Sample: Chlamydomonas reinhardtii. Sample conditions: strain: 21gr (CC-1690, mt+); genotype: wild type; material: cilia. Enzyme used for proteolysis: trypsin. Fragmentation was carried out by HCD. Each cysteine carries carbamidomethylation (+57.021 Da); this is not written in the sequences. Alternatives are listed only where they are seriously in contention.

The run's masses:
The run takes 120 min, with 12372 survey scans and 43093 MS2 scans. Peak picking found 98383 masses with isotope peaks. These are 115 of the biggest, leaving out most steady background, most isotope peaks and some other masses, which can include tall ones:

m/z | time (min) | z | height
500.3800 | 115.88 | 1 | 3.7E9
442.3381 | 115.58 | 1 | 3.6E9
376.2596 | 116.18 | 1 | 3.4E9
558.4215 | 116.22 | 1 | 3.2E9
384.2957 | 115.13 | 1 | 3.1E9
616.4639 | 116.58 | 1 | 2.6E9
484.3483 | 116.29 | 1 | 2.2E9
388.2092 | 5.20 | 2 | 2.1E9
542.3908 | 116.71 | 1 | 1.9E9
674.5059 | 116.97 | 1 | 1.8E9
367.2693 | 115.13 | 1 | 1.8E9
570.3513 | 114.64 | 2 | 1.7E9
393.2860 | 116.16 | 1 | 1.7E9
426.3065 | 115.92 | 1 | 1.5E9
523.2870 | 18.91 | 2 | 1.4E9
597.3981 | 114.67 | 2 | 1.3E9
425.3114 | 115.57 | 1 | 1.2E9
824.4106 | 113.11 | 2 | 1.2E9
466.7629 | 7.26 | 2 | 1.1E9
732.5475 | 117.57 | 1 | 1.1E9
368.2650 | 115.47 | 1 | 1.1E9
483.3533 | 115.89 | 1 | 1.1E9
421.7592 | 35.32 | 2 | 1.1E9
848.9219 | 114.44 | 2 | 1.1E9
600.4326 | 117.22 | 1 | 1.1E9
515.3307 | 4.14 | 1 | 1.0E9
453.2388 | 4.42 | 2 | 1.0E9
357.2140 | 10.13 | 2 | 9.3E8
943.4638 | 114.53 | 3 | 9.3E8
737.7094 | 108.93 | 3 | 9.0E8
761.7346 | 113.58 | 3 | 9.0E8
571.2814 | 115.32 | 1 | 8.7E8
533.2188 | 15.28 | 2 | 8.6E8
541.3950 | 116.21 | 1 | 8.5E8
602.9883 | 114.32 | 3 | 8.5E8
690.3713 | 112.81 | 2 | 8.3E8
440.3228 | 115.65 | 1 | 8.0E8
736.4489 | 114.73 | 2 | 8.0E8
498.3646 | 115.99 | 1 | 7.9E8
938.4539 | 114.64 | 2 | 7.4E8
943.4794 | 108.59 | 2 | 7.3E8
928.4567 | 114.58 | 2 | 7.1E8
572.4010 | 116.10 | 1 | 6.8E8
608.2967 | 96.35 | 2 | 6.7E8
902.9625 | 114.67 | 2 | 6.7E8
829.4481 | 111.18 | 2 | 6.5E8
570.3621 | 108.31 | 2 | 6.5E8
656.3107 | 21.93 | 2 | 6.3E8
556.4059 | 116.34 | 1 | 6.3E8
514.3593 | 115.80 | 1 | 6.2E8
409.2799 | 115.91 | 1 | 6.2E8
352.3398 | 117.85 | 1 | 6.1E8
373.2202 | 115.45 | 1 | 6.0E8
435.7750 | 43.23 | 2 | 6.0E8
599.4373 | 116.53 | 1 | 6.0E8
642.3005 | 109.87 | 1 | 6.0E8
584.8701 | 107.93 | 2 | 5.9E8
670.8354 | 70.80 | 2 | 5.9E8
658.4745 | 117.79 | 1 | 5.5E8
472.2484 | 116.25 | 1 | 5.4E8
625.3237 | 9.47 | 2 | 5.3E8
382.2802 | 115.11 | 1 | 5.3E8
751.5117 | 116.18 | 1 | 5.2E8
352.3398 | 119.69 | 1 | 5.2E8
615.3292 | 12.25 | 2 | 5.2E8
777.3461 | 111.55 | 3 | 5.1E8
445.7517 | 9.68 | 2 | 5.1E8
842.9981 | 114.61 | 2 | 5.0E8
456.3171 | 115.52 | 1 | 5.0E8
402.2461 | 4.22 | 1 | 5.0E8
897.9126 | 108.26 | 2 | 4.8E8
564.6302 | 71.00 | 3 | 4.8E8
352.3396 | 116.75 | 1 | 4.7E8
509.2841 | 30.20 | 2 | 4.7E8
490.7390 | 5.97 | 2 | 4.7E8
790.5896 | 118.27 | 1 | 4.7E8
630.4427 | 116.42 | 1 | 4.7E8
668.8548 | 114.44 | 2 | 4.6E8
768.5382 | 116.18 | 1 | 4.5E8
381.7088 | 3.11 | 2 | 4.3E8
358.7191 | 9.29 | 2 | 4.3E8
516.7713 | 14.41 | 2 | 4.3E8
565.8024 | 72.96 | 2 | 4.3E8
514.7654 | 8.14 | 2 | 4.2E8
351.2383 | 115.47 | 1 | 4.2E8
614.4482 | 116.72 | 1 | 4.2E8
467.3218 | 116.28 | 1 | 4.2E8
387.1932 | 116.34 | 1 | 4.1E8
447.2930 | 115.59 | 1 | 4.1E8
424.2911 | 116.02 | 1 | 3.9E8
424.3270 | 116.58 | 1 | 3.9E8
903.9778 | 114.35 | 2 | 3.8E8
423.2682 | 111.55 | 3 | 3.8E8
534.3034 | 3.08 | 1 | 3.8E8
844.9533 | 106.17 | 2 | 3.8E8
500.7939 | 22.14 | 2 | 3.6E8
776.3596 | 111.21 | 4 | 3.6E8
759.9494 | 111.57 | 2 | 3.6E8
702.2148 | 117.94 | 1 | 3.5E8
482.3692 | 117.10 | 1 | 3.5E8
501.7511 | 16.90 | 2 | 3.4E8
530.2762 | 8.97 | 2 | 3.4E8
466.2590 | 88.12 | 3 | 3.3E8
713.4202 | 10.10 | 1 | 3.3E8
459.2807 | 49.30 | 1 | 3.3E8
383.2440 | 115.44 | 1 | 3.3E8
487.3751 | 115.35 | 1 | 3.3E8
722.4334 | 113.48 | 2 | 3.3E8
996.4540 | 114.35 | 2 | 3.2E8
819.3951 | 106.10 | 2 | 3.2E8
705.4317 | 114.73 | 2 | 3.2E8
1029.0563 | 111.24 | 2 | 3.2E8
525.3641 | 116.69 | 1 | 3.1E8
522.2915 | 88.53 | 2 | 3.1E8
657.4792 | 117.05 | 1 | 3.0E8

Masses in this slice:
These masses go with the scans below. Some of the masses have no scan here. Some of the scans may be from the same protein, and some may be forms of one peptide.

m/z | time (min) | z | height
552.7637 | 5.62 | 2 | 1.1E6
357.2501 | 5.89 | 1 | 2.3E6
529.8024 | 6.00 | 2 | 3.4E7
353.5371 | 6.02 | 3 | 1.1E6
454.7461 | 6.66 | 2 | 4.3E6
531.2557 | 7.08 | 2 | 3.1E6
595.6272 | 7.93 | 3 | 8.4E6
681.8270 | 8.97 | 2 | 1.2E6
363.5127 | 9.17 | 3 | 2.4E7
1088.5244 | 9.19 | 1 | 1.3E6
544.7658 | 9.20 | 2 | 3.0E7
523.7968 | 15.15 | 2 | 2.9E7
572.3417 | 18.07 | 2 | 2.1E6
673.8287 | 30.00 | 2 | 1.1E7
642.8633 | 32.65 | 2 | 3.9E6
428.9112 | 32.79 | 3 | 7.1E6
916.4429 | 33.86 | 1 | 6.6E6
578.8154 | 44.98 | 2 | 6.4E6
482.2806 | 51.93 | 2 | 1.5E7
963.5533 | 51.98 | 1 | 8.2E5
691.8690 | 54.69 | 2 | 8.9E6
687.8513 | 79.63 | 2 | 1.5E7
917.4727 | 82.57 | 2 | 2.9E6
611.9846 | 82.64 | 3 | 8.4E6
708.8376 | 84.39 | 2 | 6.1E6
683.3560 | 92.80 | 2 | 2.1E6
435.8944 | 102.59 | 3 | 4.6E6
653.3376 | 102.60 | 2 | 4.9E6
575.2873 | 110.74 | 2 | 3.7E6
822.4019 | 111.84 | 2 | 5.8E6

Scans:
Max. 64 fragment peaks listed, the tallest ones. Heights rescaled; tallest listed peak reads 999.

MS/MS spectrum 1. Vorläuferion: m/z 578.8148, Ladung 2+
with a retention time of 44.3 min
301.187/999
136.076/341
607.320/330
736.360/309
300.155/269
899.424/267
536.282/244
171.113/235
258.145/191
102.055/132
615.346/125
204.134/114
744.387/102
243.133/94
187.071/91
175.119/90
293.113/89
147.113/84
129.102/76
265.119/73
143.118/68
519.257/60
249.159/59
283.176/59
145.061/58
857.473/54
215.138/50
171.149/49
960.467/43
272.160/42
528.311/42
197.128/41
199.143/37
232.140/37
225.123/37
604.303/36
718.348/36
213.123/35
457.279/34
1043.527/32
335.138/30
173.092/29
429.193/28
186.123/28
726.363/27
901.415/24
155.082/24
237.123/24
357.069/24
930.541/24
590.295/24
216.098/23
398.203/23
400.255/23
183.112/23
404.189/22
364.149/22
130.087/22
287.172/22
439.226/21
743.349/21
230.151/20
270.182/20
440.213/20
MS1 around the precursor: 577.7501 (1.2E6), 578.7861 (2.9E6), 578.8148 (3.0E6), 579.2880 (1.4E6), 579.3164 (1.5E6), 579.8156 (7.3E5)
ID: LGELESAGVPGK
Posterior probability: 99%
Fragment assignments: 147.113 -> y1, 204.134 -> y2, 301.187 -> y3, 400.255 -> y4, 457.279 -> y5, 528.311 -> y6, 615.346 -> y7, 744.387 -> y8, 857.473 -> y9, 1043.527 -> y11, 171.113 -> b2, 300.155 -> b3, 129.102 -> y1-H2O, 130.087 -> y1-NH3, 186.123 -> y2-H2O, 283.176 -> y3-H2O, 143.118 -> a2, 272.160 -> a3, 216.098 -> internal-SAG, 102.055 -> imm. E
Another precursor seems to contribute: SGLYEAPTYR (2+, m/z 578.79): 145.061 -> b2, 175.119 -> y1, 258.145 -> b3, 439.226 -> y3, 536.282 -> y4, 607.320 -> y5, 736.360 -> y6, 899.424 -> y7

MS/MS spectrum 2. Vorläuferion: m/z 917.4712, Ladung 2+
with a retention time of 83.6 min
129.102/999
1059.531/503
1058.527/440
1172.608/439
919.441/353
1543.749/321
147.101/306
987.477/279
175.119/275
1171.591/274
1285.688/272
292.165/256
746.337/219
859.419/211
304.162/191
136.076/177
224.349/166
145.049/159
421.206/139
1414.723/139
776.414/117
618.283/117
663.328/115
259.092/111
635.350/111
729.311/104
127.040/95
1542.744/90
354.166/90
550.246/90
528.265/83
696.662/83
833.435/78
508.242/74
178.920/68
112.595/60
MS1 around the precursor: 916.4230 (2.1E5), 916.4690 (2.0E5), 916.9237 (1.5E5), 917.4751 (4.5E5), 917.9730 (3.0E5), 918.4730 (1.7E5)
ID: YKEELLAQIQANEER
Posterior probability: 99%
Fragment assignments: 175.119 -> y1, 304.162 -> y2, 618.283 -> y5, 746.337 -> y6, 859.419 -> y7, 987.477 -> y8, 1058.527 -> y9, 1171.591 -> y10, 1542.744 -> y13, 292.165 -> b2, 421.206 -> b3, 550.246 -> b4, 663.328 -> b5, 776.414 -> b6, 729.311 -> y6-NH3, 635.350 -> b11-H2O^2, 259.092 -> internal-EE, 136.076 -> imm. Y, 1059.531 -> y9 13C

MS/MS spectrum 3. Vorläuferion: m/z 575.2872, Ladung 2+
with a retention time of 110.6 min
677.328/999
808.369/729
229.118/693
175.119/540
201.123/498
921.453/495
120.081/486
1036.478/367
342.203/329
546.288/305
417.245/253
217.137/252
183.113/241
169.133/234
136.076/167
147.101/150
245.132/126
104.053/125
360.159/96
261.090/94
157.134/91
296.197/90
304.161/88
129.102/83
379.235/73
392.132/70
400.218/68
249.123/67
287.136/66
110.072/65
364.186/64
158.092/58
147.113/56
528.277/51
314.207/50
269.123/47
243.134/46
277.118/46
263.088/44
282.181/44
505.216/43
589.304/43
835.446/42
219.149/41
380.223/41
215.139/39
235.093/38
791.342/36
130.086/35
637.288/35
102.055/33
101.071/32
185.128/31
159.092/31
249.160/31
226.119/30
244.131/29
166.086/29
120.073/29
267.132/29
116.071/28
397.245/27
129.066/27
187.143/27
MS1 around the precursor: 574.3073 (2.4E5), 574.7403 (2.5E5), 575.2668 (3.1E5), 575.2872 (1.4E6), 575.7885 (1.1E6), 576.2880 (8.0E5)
ID: LDLMMEIER
Posterior probability: 99%
Fragment assignments: 175.119 -> y1, 304.161 -> y2, 417.245 -> y3, 546.288 -> y4, 677.328 -> y5, 808.369 -> y6, 921.453 -> y7, 1036.478 -> y8, 229.118 -> b2, 342.203 -> b3, 158.092 -> y1-NH3, 287.136 -> y2-NH3, 400.218 -> y3-NH3, 528.277 -> y4-H2O, 791.342 -> y6-NH3, 201.123 -> a2, 314.207 -> a3, 215.139 -> internal-EI-CO, 217.137 -> internal-LM-CO, 235.093 -> internal-MM-CO, 243.134 -> internal-EI, 245.132 -> internal-LM, 261.090 -> internal-ME, 263.088 -> internal-MM, 360.159 -> internal-DLM, 392.132 -> internal-MME, 505.216 -> internal-LMME, 102.055 -> imm. E, 104.053 -> imm. M

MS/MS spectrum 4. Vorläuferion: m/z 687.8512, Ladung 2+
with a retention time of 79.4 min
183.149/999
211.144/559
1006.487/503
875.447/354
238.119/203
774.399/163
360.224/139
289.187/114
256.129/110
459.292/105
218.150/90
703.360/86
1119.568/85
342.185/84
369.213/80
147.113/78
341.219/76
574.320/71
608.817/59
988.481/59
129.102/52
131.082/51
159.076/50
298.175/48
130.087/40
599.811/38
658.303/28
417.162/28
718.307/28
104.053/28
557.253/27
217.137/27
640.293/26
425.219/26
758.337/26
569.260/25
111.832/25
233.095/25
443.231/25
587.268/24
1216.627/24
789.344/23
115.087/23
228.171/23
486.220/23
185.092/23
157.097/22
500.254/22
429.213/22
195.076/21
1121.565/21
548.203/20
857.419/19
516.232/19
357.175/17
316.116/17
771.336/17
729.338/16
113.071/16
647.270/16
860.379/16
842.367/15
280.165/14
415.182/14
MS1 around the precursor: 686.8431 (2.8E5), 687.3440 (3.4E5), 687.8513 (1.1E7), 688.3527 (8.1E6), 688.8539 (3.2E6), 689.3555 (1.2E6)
ID: ASPIMTAEDVAAAK
Posterior probability: 99%
Fragment assignments: 147.113 -> y1, 218.150 -> y2, 289.187 -> y3, 360.224 -> y4, 459.292 -> y5, 574.320 -> y6, 703.360 -> y7, 774.399 -> y8, 875.447 -> y9, 1006.487 -> y10, 1119.568 -> y11, 1216.627 -> y12, 608.817 -> y12^2, 159.076 -> b2, 256.129 -> b3, 369.213 -> b4, 500.254 -> b5, 129.102 -> y1-H2O, 130.087 -> y1-NH3, 988.481 -> y10-H2O, 599.811 -> y12-H2O^2, 238.119 -> b3-H2O, 131.082 -> a2, 341.219 -> a4, 157.097 -> internal-SP-CO, 183.149 -> internal-PI-CO, 185.092 -> internal-SP, 211.144 -> internal-PI, 233.095 -> internal-MT, 280.165 -> internal-SPI-H2O, 298.175 -> internal-SPI, 316.116 -> internal-AED, 342.185 -> internal-PIM, 357.175 -> internal-DVAA, 415.182 -> internal-AEDV, 417.162 -> internal-TAED, 429.213 -> internal-SPIM, 443.231 -> internal-PIMT, 104.053 -> imm. M

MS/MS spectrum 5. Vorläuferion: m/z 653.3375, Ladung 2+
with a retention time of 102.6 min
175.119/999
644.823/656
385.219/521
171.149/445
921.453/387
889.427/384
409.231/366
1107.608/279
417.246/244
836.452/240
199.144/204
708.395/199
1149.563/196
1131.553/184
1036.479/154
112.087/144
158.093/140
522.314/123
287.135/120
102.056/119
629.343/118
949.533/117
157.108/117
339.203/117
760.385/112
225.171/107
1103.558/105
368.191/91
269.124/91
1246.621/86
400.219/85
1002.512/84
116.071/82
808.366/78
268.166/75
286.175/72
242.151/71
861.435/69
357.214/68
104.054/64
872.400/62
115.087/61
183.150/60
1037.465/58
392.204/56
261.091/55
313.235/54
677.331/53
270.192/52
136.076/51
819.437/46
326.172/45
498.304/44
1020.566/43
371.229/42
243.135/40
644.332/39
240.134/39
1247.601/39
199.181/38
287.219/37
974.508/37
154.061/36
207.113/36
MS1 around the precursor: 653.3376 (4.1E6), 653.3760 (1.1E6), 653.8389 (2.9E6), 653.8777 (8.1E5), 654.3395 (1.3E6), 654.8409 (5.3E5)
Relative to scan 3, the neutral mass is about 156.10 Da heavier. Recurring here: scan 3's y1, y3, y5, y6, y7 and y8. Shifted by that mass: that scan's b2 to 385.219 (b3 here), b3 to 498.304 (b4 here).
ID: RLDLMMEIER
Posterior probability: 99%
Fragment assignments: 175.119 -> y1, 417.246 -> y3, 677.331 -> y5, 808.366 -> y6, 921.453 -> y7, 1036.479 -> y8, 1149.563 -> y9, 270.192 -> b2, 385.219 -> b3, 498.304 -> b4, 629.343 -> b5, 760.385 -> b6, 889.427 -> b7, 1002.512 -> b8, 1131.553 -> b9, 157.108 -> y1-H2O, 158.093 -> y1-NH3, 287.135 -> y2-NH3, 400.219 -> y3-NH3, 368.191 -> b3-NH3, 872.400 -> b7-NH3, 861.435 -> a7, 1103.558 -> a9, 644.332 -> precursor-H2O^2, 644.823 -> precursor-NH3^2, 243.135 -> internal-EI, 261.091 -> internal-ME, 102.056 -> imm. E, 104.054 -> imm. M, 112.087 -> imm. R-NH3

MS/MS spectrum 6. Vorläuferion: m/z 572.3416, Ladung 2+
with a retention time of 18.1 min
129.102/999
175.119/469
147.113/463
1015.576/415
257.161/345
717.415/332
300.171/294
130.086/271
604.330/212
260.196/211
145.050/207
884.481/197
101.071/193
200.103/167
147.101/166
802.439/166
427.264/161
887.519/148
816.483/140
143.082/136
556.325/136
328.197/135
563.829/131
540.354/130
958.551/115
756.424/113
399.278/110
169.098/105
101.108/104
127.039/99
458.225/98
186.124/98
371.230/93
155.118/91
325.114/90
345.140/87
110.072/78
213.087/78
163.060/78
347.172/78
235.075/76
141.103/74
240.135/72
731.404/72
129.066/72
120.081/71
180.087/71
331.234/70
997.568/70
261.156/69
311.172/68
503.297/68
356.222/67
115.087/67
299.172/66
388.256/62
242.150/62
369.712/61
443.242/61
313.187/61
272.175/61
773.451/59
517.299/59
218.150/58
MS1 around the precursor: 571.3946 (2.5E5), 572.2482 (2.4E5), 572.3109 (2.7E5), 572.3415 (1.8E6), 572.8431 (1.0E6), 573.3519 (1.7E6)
ID: KGAAVLSEQIK
Posterior probability: 99%
Fragment assignments: 147.113 -> y1, 260.196 -> y2, 388.256 -> y3, 517.299 -> y4, 604.330 -> y5, 717.415 -> y6, 816.483 -> y7, 887.519 -> y8, 958.551 -> y9, 1015.576 -> y10, 186.124 -> b2, 257.161 -> b3, 328.197 -> b4, 427.264 -> b5, 540.354 -> b6, 756.424 -> b8, 884.481 -> b9, 997.568 -> b10, 129.102 -> y1-H2O, 130.086 -> y1-NH3, 371.230 -> y3-NH3, 169.098 -> b2-NH3, 240.135 -> b3-NH3, 311.172 -> b4-NH3, 369.712 -> b8-H2O^2, 101.108 -> a1, 563.829 -> precursor-NH3^2, 115.087 -> internal-AA-CO, 129.066 -> internal-GA, 143.082 -> internal-AA, 200.103 -> internal-GAA, 242.150 -> internal-QI, 299.172 -> internal-GAAV, 345.140 -> internal-SEQ, 458.225 -> internal-LSEQ, 101.071 -> imm. Q

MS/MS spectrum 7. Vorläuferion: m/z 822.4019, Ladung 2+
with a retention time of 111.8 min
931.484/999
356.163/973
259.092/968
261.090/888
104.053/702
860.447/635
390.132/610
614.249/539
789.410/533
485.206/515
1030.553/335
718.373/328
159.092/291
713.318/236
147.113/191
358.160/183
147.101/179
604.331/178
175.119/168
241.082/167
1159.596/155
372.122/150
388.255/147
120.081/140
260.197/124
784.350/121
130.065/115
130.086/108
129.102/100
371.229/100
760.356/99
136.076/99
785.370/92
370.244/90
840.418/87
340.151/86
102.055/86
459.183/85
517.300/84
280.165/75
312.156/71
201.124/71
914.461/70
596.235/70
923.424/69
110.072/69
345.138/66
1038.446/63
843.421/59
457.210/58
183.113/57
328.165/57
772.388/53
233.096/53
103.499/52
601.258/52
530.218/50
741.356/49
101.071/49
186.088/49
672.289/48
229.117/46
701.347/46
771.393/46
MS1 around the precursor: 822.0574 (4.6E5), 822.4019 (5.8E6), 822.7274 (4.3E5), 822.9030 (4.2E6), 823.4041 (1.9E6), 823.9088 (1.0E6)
ID: (pyro)-QLMEEVAAANSEQIK
Posterior probability: 99%
Fragment assignments: 147.113 -> y1, 260.197 -> y2, 388.255 -> y3, 517.300 -> y4, 604.331 -> y5, 718.373 -> y6, 789.410 -> y7, 860.447 -> y8, 931.484 -> y9, 1030.553 -> y10, 1159.596 -> y11, 356.163 -> b3, 485.206 -> b4, 614.249 -> b5, 713.318 -> b6, 784.350 -> b7, 129.102 -> y1-H2O, 130.086 -> y1-NH3, 370.244 -> y3-H2O, 371.229 -> y3-NH3, 701.347 -> y6-NH3, 771.393 -> y7-H2O, 772.388 -> y7-NH3, 843.421 -> y8-NH3, 914.461 -> y9-NH3, 596.235 -> b5-H2O, 328.165 -> a3, 457.210 -> a4, 186.088 -> internal-AN, 201.124 -> internal-EV-CO, 229.117 -> internal-EV, 233.096 -> internal-ME-CO, 241.082 -> internal-EE-H2O, 259.092 -> internal-EE, 261.090 -> internal-ME, 340.151 -> internal-EEV-H2O, 345.138 -> internal-SEQ, 358.160 -> internal-EEV, 372.122 -> internal-MEE-H2O, 390.132 -> internal-MEE, 459.183 -> internal-NSEQ, 101.071 -> imm. Q, 102.055 -> imm. E, 104.053 -> imm. M
Another precursor seems to contribute: HLSSTSQVWWTIDYGAGESSPR (3+, m/z 822.06): 175.119 -> y1, 741.356 -> b7, 760.356 -> y8, 840.418 -> b8, 923.424 -> y9, 1038.446 -> y10

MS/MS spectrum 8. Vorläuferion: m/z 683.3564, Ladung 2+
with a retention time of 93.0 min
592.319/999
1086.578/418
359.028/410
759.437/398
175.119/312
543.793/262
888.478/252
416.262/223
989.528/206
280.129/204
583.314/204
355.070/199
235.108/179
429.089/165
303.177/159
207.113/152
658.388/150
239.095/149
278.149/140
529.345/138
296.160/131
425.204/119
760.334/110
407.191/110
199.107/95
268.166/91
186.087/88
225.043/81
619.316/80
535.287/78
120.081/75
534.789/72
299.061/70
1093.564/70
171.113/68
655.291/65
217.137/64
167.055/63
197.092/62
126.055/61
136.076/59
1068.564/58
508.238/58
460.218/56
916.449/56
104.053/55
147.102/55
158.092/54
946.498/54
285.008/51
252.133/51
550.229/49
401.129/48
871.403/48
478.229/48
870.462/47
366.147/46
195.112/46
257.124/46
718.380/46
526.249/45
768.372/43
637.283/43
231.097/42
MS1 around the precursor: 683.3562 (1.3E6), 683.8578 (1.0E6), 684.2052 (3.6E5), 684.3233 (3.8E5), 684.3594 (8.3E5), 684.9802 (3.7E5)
ID: (pyro)-QAPPTETEILQR
Posterior probability: 99%
Fragment assignments: 175.119 -> y1, 303.177 -> y2, 416.262 -> y3, 529.345 -> y4, 658.388 -> y5, 759.437 -> y6, 888.478 -> y7, 989.528 -> y8, 1086.578 -> y9, 543.793 -> y9^2, 592.319 -> y10^2, 280.129 -> b3, 478.229 -> b5, 158.092 -> y1-NH3, 870.462 -> y7-H2O, 1068.564 -> y9-H2O, 534.789 -> y9-H2O^2, 583.314 -> y10-H2O^2, 460.218 -> b5-H2O, 252.133 -> a3, 171.113 -> internal-PT-CO, 195.112 -> internal-PP, 199.107 -> internal-PT, 231.097 -> internal-TE, 278.149 -> internal-PPT-H2O, 296.160 -> internal-PPT, 425.204 -> internal-PPTE, 526.249 -> internal-PPTET, 655.291 -> internal-PPTETE, 535.287 -> y9-H2O^2 13C

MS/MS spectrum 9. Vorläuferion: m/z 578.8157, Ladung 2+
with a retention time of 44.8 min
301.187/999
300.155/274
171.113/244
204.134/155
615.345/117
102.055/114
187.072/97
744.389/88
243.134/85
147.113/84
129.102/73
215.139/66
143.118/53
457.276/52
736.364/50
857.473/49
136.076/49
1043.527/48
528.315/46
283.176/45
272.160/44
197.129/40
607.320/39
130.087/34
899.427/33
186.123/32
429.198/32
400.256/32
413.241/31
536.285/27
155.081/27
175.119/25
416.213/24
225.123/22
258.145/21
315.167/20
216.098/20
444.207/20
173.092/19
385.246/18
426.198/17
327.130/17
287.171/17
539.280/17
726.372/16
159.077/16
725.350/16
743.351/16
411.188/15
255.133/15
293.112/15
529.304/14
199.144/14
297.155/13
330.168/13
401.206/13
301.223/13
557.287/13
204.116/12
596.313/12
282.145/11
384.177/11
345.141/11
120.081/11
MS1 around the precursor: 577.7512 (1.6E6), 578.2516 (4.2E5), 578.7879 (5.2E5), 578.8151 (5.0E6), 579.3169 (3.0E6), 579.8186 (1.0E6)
Same precursor as scan 1. The peaks in common include that scan's y2, y3, y4, y5, y6, y7, y8 and y9.
ID: LGELESAGVPGK
Posterior probability: 99%
Fragment assignments: 147.113 -> y1, 204.134 -> y2, 301.187 -> y3, 400.256 -> y4, 457.276 -> y5, 528.315 -> y6, 615.345 -> y7, 744.389 -> y8, 857.473 -> y9, 171.113 -> b2, 300.155 -> b3, 413.241 -> b4, 129.102 -> y1-H2O, 130.087 -> y1-NH3, 186.123 -> y2-H2O, 283.176 -> y3-H2O, 726.372 -> y8-H2O, 282.145 -> b3-H2O, 143.118 -> a2, 272.160 -> a3, 385.246 -> a4, 155.081 -> internal-PG, 159.077 -> internal-SA, 187.072 -> internal-GE, 197.129 -> internal-VP, 215.139 -> internal-EL-CO, 216.098 -> internal-SAG, 225.123 -> internal-EL-H2O, 243.134 -> internal-EL, 315.167 -> internal-SAGV, 330.168 -> internal-LES, 345.141 -> internal-ESAG, 401.206 -> internal-LESA, 429.198 -> internal-GELE, 102.055 -> imm. E
Another precursor seems to contribute: SGLYEAPTYR (2+, m/z 578.79): 175.119 -> y1, 258.145 -> b3, 536.285 -> y4, 607.320 -> y5, 736.364 -> y6, 899.427 -> y7

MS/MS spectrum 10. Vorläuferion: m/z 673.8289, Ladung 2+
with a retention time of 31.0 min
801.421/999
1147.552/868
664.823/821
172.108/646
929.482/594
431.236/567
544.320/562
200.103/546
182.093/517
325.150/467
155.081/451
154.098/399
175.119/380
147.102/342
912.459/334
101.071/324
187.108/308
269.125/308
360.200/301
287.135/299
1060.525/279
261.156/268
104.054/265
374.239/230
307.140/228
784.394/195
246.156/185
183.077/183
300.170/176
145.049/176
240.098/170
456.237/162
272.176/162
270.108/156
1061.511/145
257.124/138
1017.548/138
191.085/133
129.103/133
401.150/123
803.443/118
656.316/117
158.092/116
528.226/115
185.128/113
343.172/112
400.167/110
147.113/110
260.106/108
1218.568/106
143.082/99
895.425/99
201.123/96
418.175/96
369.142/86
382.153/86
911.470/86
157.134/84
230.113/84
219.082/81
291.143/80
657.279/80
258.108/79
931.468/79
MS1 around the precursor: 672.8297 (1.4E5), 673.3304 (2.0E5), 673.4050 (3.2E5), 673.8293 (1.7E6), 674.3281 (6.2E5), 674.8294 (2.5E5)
ID: QASMQQELANAR
Posterior probability: 99%
Fragment assignments: 175.119 -> y1, 246.156 -> y2, 360.200 -> y3, 431.236 -> y4, 544.320 -> y5, 801.421 -> y7, 929.482 -> y8, 1060.525 -> y9, 1147.552 -> y10, 200.103 -> b2, 287.135 -> b3, 418.175 -> b4, 158.092 -> y1-NH3, 343.172 -> y3-NH3, 784.394 -> y7-NH3, 911.470 -> y8-H2O, 912.459 -> y8-NH3, 456.237 -> y8-H2O^2, 182.093 -> b2-H2O, 183.077 -> b2-NH3, 269.125 -> b3-H2O, 270.108 -> b3-NH3, 400.167 -> b4-H2O, 401.150 -> b4-NH3, 528.226 -> b5-H2O, 101.071 -> a1, 172.108 -> a2, 664.823 -> precursor-H2O^2, 157.134 -> internal-LA-CO, 185.128 -> internal-LA, 230.113 -> internal-QE-CO, 240.098 -> internal-QE-H2O, 257.124 -> internal-QQ, 258.108 -> internal-QE, 260.106 -> internal-MQ, 104.054 -> imm. M

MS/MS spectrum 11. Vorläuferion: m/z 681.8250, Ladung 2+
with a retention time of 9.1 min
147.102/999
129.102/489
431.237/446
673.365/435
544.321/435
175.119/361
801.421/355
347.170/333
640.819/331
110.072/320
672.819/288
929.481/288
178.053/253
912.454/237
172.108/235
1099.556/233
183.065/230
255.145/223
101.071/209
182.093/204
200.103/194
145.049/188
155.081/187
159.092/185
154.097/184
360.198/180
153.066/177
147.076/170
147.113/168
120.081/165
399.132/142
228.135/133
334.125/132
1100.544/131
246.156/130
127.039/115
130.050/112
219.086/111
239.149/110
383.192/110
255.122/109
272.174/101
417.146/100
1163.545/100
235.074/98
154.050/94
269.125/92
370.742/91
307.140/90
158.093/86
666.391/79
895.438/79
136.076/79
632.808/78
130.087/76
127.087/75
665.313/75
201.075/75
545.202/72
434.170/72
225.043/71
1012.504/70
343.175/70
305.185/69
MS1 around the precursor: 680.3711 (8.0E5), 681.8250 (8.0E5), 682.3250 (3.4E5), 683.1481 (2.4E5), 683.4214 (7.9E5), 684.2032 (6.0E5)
Compared with scan 10, this peptide measures about 15.99 Da heavier. The peaks in common include that scan's b2, y1, y2, y3, y4, y5, y7 and y8. Moved by the same mass: that scan's b4 to 434.170, y10 to 1163.545.
ID: QASM(ox)QQELANAR
Posterior probability: 99%
Fragment assignments: 175.119 -> y1, 246.156 -> y2, 360.198 -> y3, 431.237 -> y4, 544.321 -> y5, 673.365 -> y6, 801.421 -> y7, 929.481 -> y8, 1163.545 -> y10, 200.103 -> b2, 434.170 -> b4, 158.093 -> y1-NH3, 343.175 -> y3-NH3, 912.454 -> y8-NH3, 1099.556 -> y10-CH4SO, 182.093 -> b2-H2O, 269.125 -> b3-H2O, 417.146 -> b4-NH3, 545.202 -> b5-NH3, 101.071 -> a1, 172.108 -> a2, 672.819 -> precursor-H2O^2

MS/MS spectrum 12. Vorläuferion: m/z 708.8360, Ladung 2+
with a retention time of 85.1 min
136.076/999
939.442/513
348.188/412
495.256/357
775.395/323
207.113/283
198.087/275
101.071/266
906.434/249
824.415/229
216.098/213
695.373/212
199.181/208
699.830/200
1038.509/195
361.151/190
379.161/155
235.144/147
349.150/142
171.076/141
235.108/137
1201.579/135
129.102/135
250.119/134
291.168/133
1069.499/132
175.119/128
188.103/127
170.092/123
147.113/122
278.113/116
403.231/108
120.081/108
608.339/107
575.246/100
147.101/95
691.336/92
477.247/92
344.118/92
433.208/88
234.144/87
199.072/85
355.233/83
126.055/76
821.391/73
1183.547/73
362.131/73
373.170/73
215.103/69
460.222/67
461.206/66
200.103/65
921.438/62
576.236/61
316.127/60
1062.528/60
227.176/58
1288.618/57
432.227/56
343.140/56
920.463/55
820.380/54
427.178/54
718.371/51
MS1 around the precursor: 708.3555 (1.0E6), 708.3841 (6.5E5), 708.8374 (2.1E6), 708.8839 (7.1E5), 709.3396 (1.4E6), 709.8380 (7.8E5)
ID: QSYVDESLFGGSK
Posterior probability: 99%
Fragment assignments: 147.113 -> y1, 234.144 -> y2, 291.168 -> y3, 348.188 -> y4, 495.256 -> y5, 608.339 -> y6, 695.373 -> y7, 824.415 -> y8, 939.442 -> y9, 1038.509 -> y10, 1201.579 -> y11, 1288.618 -> y12, 216.098 -> b2, 379.161 -> b3, 129.102 -> y1-H2O, 477.247 -> y5-H2O, 921.438 -> y9-H2O, 198.087 -> b2-H2O, 199.072 -> b2-NH3, 361.151 -> b3-H2O, 362.131 -> b3-NH3, 460.222 -> b4-H2O, 461.206 -> b4-NH3, 575.246 -> b5-H2O, 576.236 -> b5-NH3, 101.071 -> a1, 188.103 -> a2, 699.830 -> precursor-H2O^2, 215.103 -> internal-VD, 120.081 -> imm. F, 136.076 -> imm. Y
Another precursor seems to contribute: AYNYMGSLDVER (2+, m/z 709.32): 175.119 -> y1, 235.108 -> b2, 349.150 -> b3, 403.231 -> y3, 718.371 -> y6, 775.395 -> y7, 906.434 -> y8, 1069.499 -> y9, 1183.547 -> y10

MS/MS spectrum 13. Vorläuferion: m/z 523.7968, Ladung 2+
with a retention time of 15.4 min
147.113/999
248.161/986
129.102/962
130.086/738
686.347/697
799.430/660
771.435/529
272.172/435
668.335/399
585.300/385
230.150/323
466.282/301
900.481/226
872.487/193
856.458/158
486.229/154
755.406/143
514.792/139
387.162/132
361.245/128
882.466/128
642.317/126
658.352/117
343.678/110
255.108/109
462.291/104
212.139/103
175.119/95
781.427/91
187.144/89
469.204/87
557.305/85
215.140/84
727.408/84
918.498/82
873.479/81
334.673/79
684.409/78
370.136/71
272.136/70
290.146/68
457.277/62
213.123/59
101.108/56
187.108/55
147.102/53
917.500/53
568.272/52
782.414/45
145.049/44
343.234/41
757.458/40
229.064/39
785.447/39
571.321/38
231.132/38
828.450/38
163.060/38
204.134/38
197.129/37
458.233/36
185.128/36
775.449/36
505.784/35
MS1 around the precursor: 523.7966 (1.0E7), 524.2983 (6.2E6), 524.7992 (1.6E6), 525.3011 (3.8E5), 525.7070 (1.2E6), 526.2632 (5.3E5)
ID: DRDVVTLTK
Posterior probability: 99%
Fragment assignments: 147.113 -> y1, 248.161 -> y2, 361.245 -> y3, 462.291 -> y4, 775.449 -> y7, 466.282 -> y8^2, 272.136 -> b2, 387.162 -> b3, 486.229 -> b4, 585.300 -> b5, 686.347 -> b6, 343.678 -> b6^2, 799.430 -> b7, 900.481 -> b8, 129.102 -> y1-H2O, 130.086 -> y1-NH3, 230.150 -> y2-H2O, 231.132 -> y2-NH3, 343.234 -> y3-H2O, 457.277 -> y8-H2O^2, 255.108 -> b2-NH3, 370.136 -> b3-NH3, 469.204 -> b4-NH3, 568.272 -> b5-NH3, 668.335 -> b6-H2O, 334.673 -> b6-H2O^2, 781.427 -> b7-H2O, 882.466 -> b8-H2O, 458.233 -> a4, 557.305 -> a5, 658.352 -> a6, 771.435 -> a7, 872.487 -> a8, 514.792 -> precursor-H2O^2, 187.144 -> internal-TL-CO, 197.129 -> internal-TL-H2O, 215.140 -> internal-TL, 101.108 -> imm. K

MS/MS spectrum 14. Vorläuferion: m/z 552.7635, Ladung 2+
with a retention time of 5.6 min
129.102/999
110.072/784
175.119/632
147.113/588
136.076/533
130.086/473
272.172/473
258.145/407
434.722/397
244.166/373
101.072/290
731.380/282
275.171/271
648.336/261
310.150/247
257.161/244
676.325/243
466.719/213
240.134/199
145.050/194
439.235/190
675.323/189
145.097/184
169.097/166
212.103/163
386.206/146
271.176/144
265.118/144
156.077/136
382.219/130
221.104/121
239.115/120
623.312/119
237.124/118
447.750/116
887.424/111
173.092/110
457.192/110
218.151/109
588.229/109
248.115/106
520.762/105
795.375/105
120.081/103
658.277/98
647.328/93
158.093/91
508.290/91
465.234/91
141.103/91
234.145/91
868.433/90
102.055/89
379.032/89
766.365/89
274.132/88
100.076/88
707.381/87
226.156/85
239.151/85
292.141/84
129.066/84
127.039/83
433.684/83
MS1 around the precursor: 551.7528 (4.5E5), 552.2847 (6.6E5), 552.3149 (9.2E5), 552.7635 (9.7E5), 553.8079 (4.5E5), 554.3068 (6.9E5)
ID: ATHM(ox)MLEQK
Posterior probability: 98%
Fragment assignments: 147.113 -> y1, 275.171 -> y2, 648.336 -> y5, 795.375 -> y6, 466.719 -> y7^2, 173.092 -> b2, 310.150 -> b3, 457.192 -> b4, 588.229 -> b5, 129.102 -> y1-H2O, 130.086 -> y1-NH3, 257.161 -> y2-H2O, 258.145 -> y2-NH3, 386.206 -> y3-H2O, 731.380 -> y6-CH4SO, 868.433 -> y7-CH4SO, 434.722 -> y7-CH4SO^2, 292.141 -> b3-H2O, 145.097 -> a2, 520.762 -> precursor-CH4SO^2, 101.072 -> imm. Q, 102.055 -> imm. E, 110.072 -> imm. H

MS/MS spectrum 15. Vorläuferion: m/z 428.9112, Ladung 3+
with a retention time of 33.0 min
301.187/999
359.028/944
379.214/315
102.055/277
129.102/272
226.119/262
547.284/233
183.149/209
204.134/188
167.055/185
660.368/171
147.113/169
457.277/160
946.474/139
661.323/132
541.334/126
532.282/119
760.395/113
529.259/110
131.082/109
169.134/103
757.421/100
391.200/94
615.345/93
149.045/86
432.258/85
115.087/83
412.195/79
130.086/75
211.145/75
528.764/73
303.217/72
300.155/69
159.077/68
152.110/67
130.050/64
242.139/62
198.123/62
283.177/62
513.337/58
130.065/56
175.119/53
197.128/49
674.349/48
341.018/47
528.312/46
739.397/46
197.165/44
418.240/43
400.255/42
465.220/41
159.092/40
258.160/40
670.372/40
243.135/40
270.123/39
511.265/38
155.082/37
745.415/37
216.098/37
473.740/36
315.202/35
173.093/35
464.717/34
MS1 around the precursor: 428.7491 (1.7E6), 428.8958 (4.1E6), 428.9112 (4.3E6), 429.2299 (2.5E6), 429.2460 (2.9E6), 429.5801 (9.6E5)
Against scan 9, this peptide measures about 128.09 Da heavier. The peaks in common include scan 9's y1, y2, y3, y4, y5, y6 and y7. Shifted by that mass: that scan's b4 to 541.334 (b5 here).
ID: KLGELESAGVPGK
Posterior probability: 99%
Fragment assignments: 147.113 -> y1, 204.134 -> y2, 301.187 -> y3, 400.255 -> y4, 457.277 -> y5, 528.312 -> y6, 615.345 -> y7, 541.334 -> b5, 670.372 -> b6, 129.102 -> y1-H2O, 130.086 -> y1-NH3, 283.177 -> y3-H2O, 739.397 -> b7-H2O, 513.337 -> a5, 216.098 -> internal-SAG, 300.155 -> internal-LGE, 102.055 -> imm. E
Another precursor seems to contribute: LPQWVENDRK (3+, m/z 428.90): 211.145 -> b2, 418.240 -> y3, 532.282 -> y4, 661.323 -> y5, 760.395 -> y6, 946.474 -> y7

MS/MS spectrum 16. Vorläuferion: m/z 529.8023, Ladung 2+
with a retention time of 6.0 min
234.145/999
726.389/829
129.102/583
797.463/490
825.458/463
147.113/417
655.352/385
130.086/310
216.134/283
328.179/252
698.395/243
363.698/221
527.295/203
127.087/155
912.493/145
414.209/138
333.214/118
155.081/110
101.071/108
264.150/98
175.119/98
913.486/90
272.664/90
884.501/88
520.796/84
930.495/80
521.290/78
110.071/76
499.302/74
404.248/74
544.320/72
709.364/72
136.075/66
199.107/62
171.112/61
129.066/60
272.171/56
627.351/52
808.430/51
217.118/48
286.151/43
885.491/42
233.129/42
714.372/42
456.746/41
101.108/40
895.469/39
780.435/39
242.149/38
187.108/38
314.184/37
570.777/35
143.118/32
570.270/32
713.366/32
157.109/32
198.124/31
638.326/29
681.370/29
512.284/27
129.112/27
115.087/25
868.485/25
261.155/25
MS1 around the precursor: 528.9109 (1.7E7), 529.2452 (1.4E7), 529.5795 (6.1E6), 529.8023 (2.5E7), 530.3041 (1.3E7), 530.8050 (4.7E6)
ID: REQLQAVSK
Posterior probability: 99%
Fragment assignments: 147.113 -> y1, 234.145 -> y2, 333.214 -> y3, 404.248 -> y4, 286.151 -> b2, 414.209 -> b3, 527.295 -> b4, 264.150 -> b4^2, 655.352 -> b5, 328.179 -> b5^2, 726.389 -> b6, 363.698 -> b6^2, 825.458 -> b7, 912.493 -> b8, 456.746 -> b8^2, 129.102 -> y1-H2O, 130.086 -> y1-NH3, 216.134 -> y2-H2O, 217.118 -> y2-NH3, 638.326 -> b5-NH3, 709.364 -> b6-NH3, 808.430 -> b7-NH3, 895.469 -> b8-NH3, 129.112 -> a1, 499.302 -> a4, 698.395 -> a6, 797.463 -> a7, 884.501 -> a8, 520.796 -> precursor-H2O^2, 521.290 -> precursor-NH3^2, 143.118 -> internal-AV-CO, 171.112 -> internal-AV, 187.108 -> internal-VS, 242.149 -> internal-QL, 101.071 -> imm. Q, 101.108 -> imm. K

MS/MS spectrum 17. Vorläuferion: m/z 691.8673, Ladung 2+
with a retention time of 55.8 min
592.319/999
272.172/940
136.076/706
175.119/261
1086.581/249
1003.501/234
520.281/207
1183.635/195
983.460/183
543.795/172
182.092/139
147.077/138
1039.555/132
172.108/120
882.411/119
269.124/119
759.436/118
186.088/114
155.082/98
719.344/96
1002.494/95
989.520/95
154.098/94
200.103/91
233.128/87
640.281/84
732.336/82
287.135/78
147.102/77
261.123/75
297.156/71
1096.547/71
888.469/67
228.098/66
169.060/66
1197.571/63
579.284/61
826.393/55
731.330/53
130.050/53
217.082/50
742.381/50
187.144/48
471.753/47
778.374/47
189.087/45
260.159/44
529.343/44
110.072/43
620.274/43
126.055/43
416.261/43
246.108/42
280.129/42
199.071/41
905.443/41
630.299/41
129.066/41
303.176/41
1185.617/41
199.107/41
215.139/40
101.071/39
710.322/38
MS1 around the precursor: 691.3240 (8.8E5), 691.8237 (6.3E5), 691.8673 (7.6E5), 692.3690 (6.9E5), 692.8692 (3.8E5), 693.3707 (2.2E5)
Compared with scan 8, this peptide measures about 17.02 Da heavier. Shared peaks include scan 8's y3, y4, y6, y7, y8, y9, y9^2 and y10^2. Shifted by that mass: that scan's b3 to 297.156.
ID: QAPPTETEILQR
Posterior probability: 99%
Fragment assignments: 175.119 -> y1, 303.176 -> y2, 416.261 -> y3, 529.343 -> y4, 759.436 -> y6, 888.469 -> y7, 989.520 -> y8, 1086.581 -> y9, 543.795 -> y9^2, 1183.635 -> y10, 592.319 -> y10^2, 200.103 -> b2, 297.156 -> b3, 182.092 -> b2-H2O, 280.129 -> b3-NH3, 101.071 -> a1, 172.108 -> a2

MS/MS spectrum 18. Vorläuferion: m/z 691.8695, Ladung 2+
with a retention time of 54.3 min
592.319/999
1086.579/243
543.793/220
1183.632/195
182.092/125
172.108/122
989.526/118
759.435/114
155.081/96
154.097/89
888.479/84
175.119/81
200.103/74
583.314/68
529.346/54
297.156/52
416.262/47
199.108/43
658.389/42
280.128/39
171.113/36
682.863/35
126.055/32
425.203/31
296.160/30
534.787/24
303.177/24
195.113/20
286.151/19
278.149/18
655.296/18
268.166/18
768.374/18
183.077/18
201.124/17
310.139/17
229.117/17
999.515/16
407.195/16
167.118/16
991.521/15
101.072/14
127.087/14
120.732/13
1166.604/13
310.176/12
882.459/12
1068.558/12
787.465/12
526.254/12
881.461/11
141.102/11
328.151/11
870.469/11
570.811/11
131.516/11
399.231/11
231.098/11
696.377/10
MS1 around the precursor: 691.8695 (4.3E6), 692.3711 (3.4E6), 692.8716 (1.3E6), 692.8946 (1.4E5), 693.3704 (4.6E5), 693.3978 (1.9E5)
The same precursor as scan 17, but 2 min earlier. The peaks in common include that scan's y4, y6, y7, y8, y9, y9^2, y10 and y10^2.
ID: QAPPTETEILQR
Posterior probability: 99%
Fragment assignments: 175.119 -> y1, 303.177 -> y2, 416.262 -> y3, 529.346 -> y4, 658.389 -> y5, 759.435 -> y6, 888.479 -> y7, 989.526 -> y8, 1086.579 -> y9, 543.793 -> y9^2, 1183.632 -> y10, 592.319 -> y10^2, 200.103 -> b2, 297.156 -> b3, 286.151 -> y2-NH3, 399.231 -> y3-NH3, 870.469 -> y7-H2O, 1068.558 -> y9-H2O, 534.787 -> y9-H2O^2, 1166.604 -> y10-NH3, 583.314 -> y10-H2O^2, 182.092 -> b2-H2O, 183.077 -> b2-NH3, 280.128 -> b3-NH3, 101.072 -> a1, 172.108 -> a2, 682.863 -> precursor-H2O^2, 167.118 -> internal-PP-CO, 171.113 -> internal-PT-CO, 195.113 -> internal-PP, 199.108 -> internal-PT, 231.098 -> internal-TE, 278.149 -> internal-PPT-H2O, 296.160 -> internal-PPT, 310.139 -> internal-PTE-H2O, 328.151 -> internal-PTE, 425.203 -> internal-PPTE, 526.254 -> internal-PPTET, 655.296 -> internal-PPTETE

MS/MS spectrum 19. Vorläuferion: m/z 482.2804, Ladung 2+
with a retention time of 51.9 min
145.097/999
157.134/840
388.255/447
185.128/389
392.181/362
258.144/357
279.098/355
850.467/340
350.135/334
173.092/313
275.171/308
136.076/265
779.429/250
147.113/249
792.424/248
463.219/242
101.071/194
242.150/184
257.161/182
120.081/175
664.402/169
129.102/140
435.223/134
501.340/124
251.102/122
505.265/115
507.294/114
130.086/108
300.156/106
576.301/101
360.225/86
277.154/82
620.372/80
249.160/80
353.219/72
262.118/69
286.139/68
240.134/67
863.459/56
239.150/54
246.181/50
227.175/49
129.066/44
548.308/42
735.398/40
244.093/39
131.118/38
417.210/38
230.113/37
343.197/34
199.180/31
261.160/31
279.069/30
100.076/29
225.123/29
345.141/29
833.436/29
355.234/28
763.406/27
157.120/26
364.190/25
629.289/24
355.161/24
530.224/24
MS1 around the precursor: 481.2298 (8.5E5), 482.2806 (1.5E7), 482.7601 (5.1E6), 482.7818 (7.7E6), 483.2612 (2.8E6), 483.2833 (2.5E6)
ID: IADYILQK
Posterior probability: 99%
Fragment assignments: 147.113 -> y1, 275.171 -> y2, 388.255 -> y3, 501.340 -> y4, 664.402 -> y5, 779.429 -> y6, 850.467 -> y7, 185.128 -> b2, 300.156 -> b3, 463.219 -> b4, 576.301 -> b5, 129.102 -> y1-H2O, 130.086 -> y1-NH3, 257.161 -> y2-H2O, 258.144 -> y2-NH3, 833.436 -> y7-NH3, 157.134 -> a2, 435.223 -> a4, 548.308 -> a5, 199.180 -> internal-IL-CO, 227.175 -> internal-IL, 242.150 -> internal-LQ, 249.160 -> internal-YI-CO, 251.102 -> internal-DY-CO, 277.154 -> internal-YI, 279.098 -> internal-DY, 350.135 -> internal-ADY, 355.234 -> internal-ILQ, 392.181 -> internal-DYI, 505.265 -> internal-DYIL, 101.071 -> imm. Q, 136.076 -> imm. Y

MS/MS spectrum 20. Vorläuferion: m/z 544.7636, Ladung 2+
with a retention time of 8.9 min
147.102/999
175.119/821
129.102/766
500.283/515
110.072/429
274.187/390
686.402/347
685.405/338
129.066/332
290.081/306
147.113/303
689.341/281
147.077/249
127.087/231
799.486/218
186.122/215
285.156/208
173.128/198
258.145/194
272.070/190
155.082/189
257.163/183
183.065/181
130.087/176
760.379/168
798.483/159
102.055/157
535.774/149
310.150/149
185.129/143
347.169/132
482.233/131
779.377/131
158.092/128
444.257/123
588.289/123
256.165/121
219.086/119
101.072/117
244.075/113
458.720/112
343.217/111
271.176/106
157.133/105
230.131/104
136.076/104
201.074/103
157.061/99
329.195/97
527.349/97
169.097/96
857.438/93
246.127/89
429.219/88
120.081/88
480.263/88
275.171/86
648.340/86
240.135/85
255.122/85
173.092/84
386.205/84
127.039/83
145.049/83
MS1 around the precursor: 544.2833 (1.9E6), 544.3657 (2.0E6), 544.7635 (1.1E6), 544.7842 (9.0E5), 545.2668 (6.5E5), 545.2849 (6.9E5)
Relative to scan 14, this peptide measures about 16.00 Da lighter. Shared peaks include scan 14's b2, b3, y1, y2 and y5. Shifted by that mass, divided by the ion's charge: scan 14's y6 to 779.377, y7^2 to 458.720.
ID: ATHMMLEQK
Posterior probability: 98%
Fragment assignments: 147.113 -> y1, 275.171 -> y2, 648.340 -> y5, 779.377 -> y6, 458.720 -> y7^2, 173.092 -> b2, 310.150 -> b3, 129.102 -> y1-H2O, 130.087 -> y1-NH3, 258.145 -> y2-NH3, 386.205 -> y3-H2O, 155.082 -> b2-H2O, 101.072 -> imm. Q, 102.055 -> imm. E, 110.072 -> imm. H

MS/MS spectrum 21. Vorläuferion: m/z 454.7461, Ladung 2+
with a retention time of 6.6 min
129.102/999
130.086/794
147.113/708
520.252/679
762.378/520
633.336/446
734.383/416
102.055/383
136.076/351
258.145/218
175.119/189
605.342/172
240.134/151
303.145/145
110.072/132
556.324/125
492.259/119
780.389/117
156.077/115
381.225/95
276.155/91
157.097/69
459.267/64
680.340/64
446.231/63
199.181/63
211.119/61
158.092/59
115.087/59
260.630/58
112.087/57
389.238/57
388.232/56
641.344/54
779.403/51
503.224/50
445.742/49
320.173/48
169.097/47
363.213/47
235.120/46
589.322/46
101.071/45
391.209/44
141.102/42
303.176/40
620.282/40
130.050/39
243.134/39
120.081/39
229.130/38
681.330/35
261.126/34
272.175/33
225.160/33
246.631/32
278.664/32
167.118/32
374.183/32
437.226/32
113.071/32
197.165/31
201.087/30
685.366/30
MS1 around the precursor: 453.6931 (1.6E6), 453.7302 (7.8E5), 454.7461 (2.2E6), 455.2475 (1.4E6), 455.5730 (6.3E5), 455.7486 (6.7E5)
ID: YRAELEK
Posterior probability: 99%
Fragment assignments: 147.113 -> y1, 276.155 -> y2, 389.238 -> y3, 589.322 -> y5, 320.173 -> b2, 391.209 -> b3, 520.252 -> b4, 260.630 -> b4^2, 633.336 -> b5, 762.378 -> b6, 129.102 -> y1-H2O, 130.086 -> y1-NH3, 258.145 -> y2-H2O, 303.145 -> b2-NH3, 374.183 -> b3-NH3, 503.224 -> b4-NH3, 363.213 -> a3, 492.259 -> a4, 605.342 -> a5, 734.383 -> a6, 445.742 -> precursor-H2O^2, 446.231 -> precursor-NH3^2, 201.087 -> internal-AE, 243.134 -> internal-EL, 102.055 -> imm. E, 112.087 -> imm. R-NH3, 136.076 -> imm. Y

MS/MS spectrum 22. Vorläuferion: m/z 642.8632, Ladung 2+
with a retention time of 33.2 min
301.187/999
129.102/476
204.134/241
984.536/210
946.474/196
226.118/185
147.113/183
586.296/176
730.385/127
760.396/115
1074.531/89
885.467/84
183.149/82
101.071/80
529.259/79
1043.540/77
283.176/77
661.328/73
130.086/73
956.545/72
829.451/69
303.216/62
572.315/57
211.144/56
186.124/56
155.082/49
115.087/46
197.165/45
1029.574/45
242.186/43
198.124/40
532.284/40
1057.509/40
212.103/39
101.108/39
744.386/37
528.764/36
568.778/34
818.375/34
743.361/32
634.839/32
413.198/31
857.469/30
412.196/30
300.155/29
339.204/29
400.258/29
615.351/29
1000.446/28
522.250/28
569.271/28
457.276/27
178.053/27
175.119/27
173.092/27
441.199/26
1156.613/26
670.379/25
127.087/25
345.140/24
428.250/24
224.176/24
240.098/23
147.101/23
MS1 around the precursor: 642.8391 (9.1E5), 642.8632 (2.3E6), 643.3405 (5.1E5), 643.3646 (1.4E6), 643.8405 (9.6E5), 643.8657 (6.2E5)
Same neutral mass as scan 15, in a different charge state and at about the same time. Recurring here: scan 15's b6, y1, y2, y3, y4, y5 and y7.
ID: KLGELESAGVPGK
Posterior probability: 99%
Fragment assignments: 147.113 -> y1, 204.134 -> y2, 301.187 -> y3, 400.258 -> y4, 457.276 -> y5, 615.351 -> y7, 744.386 -> y8, 857.469 -> y9, 1043.540 -> y11, 1156.613 -> y12, 242.186 -> b2, 428.250 -> b4, 670.379 -> b6, 885.467 -> b9, 984.536 -> b10, 129.102 -> y1-H2O, 130.086 -> y1-NH3, 186.124 -> y2-H2O, 283.176 -> y3-H2O, 224.176 -> b2-H2O, 101.108 -> a1, 956.545 -> a10, 127.087 -> internal-PG-CO, 155.082 -> internal-PG, 300.155 -> internal-LGE, 345.140 -> internal-ESAG
Another precursor seems to contribute: LPQWVENDRK (2+, m/z 642.84): 211.144 -> b2, 303.216 -> y2, 339.204 -> b3, 532.284 -> y4, 661.328 -> y5, 760.396 -> y6, 946.474 -> y7, 1074.531 -> y8

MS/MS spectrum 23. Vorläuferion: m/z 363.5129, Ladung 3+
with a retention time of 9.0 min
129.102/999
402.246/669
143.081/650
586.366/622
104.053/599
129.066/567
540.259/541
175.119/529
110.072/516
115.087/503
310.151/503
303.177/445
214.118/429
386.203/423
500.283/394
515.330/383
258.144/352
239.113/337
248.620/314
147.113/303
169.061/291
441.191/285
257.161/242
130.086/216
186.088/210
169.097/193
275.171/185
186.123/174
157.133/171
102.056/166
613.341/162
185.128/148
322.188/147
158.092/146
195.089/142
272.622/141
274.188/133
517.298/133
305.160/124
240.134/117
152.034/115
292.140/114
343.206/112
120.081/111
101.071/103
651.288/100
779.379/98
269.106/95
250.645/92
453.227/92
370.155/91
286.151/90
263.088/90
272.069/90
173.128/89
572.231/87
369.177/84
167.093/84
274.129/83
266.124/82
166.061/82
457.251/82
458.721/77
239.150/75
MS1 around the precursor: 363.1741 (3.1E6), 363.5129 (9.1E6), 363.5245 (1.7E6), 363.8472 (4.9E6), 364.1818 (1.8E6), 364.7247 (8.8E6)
The same neutral mass as scan 20, at another charge and at about the same time. The peaks in common include that scan's b3, y1, y2, y6 and y7^2.
ID: ATHMMLEQK
Posterior probability: 99%
Fragment assignments: 147.113 -> y1, 275.171 -> y2, 517.298 -> y4, 779.379 -> y6, 458.721 -> y7^2, 310.151 -> b3, 441.191 -> b4, 572.231 -> b5, 129.102 -> y1-H2O, 130.086 -> y1-NH3, 257.161 -> y2-H2O, 258.144 -> y2-NH3, 386.203 -> y3-H2O, 292.140 -> b3-H2O, 370.155 -> internal-THM, 101.071 -> imm. Q, 102.056 -> imm. E, 104.053 -> imm. M, 110.072 -> imm. H

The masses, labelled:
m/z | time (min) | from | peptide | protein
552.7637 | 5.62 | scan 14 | ATHM(ox)MLEQK | CFAP45
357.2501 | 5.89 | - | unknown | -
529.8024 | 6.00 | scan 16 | REQLQAVSK | CFAP45
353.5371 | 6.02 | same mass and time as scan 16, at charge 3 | REQLQAVSK | CFAP45
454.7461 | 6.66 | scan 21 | YRAELEK | CFAP45
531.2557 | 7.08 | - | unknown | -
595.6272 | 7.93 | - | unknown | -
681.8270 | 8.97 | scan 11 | QASM(ox)QQELANAR | CFAP45
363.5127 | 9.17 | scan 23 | ATHMMLEQK | CFAP45
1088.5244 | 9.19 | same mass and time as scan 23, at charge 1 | ATHMMLEQK | CFAP45
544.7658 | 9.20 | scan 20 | ATHMMLEQK | CFAP45
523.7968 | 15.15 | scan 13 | DRDVVTLTK | CFAP45
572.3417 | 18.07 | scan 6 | KGAAVLSEQIK | CFAP45
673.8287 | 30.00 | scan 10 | QASMQQELANAR | CFAP45
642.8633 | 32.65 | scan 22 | KLGELESAGVPGK | CFAP45
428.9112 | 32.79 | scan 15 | KLGELESAGVPGK | CFAP45
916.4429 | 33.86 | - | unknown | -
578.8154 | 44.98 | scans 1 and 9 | LGELESAGVPGK | CFAP45
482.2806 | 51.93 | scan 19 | IADYILQK | CFAP45
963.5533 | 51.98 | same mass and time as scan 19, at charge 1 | IADYILQK | CFAP45
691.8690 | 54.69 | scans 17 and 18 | QAPPTETEILQR | CFAP45
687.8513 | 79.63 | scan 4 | ASPIMTAEDVAAAK | CFAP45
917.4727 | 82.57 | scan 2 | YKEELLAQIQANEER | CFAP45
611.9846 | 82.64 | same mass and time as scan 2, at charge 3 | YKEELLAQIQANEER | CFAP45
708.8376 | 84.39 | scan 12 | QSYVDESLFGGSK | CFAP45
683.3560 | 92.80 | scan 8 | (pyro)-QAPPTETEILQR | CFAP45
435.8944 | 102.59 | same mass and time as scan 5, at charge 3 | RLDLMMEIER | CFAP45
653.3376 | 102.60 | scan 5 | RLDLMMEIER | CFAP45
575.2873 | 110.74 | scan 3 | LDLMMEIER | CFAP45
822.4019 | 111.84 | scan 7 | (pyro)-QLMEEVAAANSEQIK | CFAP45

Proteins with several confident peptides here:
- Scans 1, 2, 3, 4, 5, 6, 7, 8, 9, 10, 11, 12, 13, 14, 15, 16, 17, 18, 19, 20, 21, 22 and 23: 16 peptides of Cilia- and flagella-associated protein 45 (CFAP45, A8I9E8). These scans cover residues 16-28, 54-62, 71-84, 91-99, 115-126, 136-144, 183-192, 212-222, 266-280, 296-303, 369-380, 430-444 and 477-496 of its 501 residues.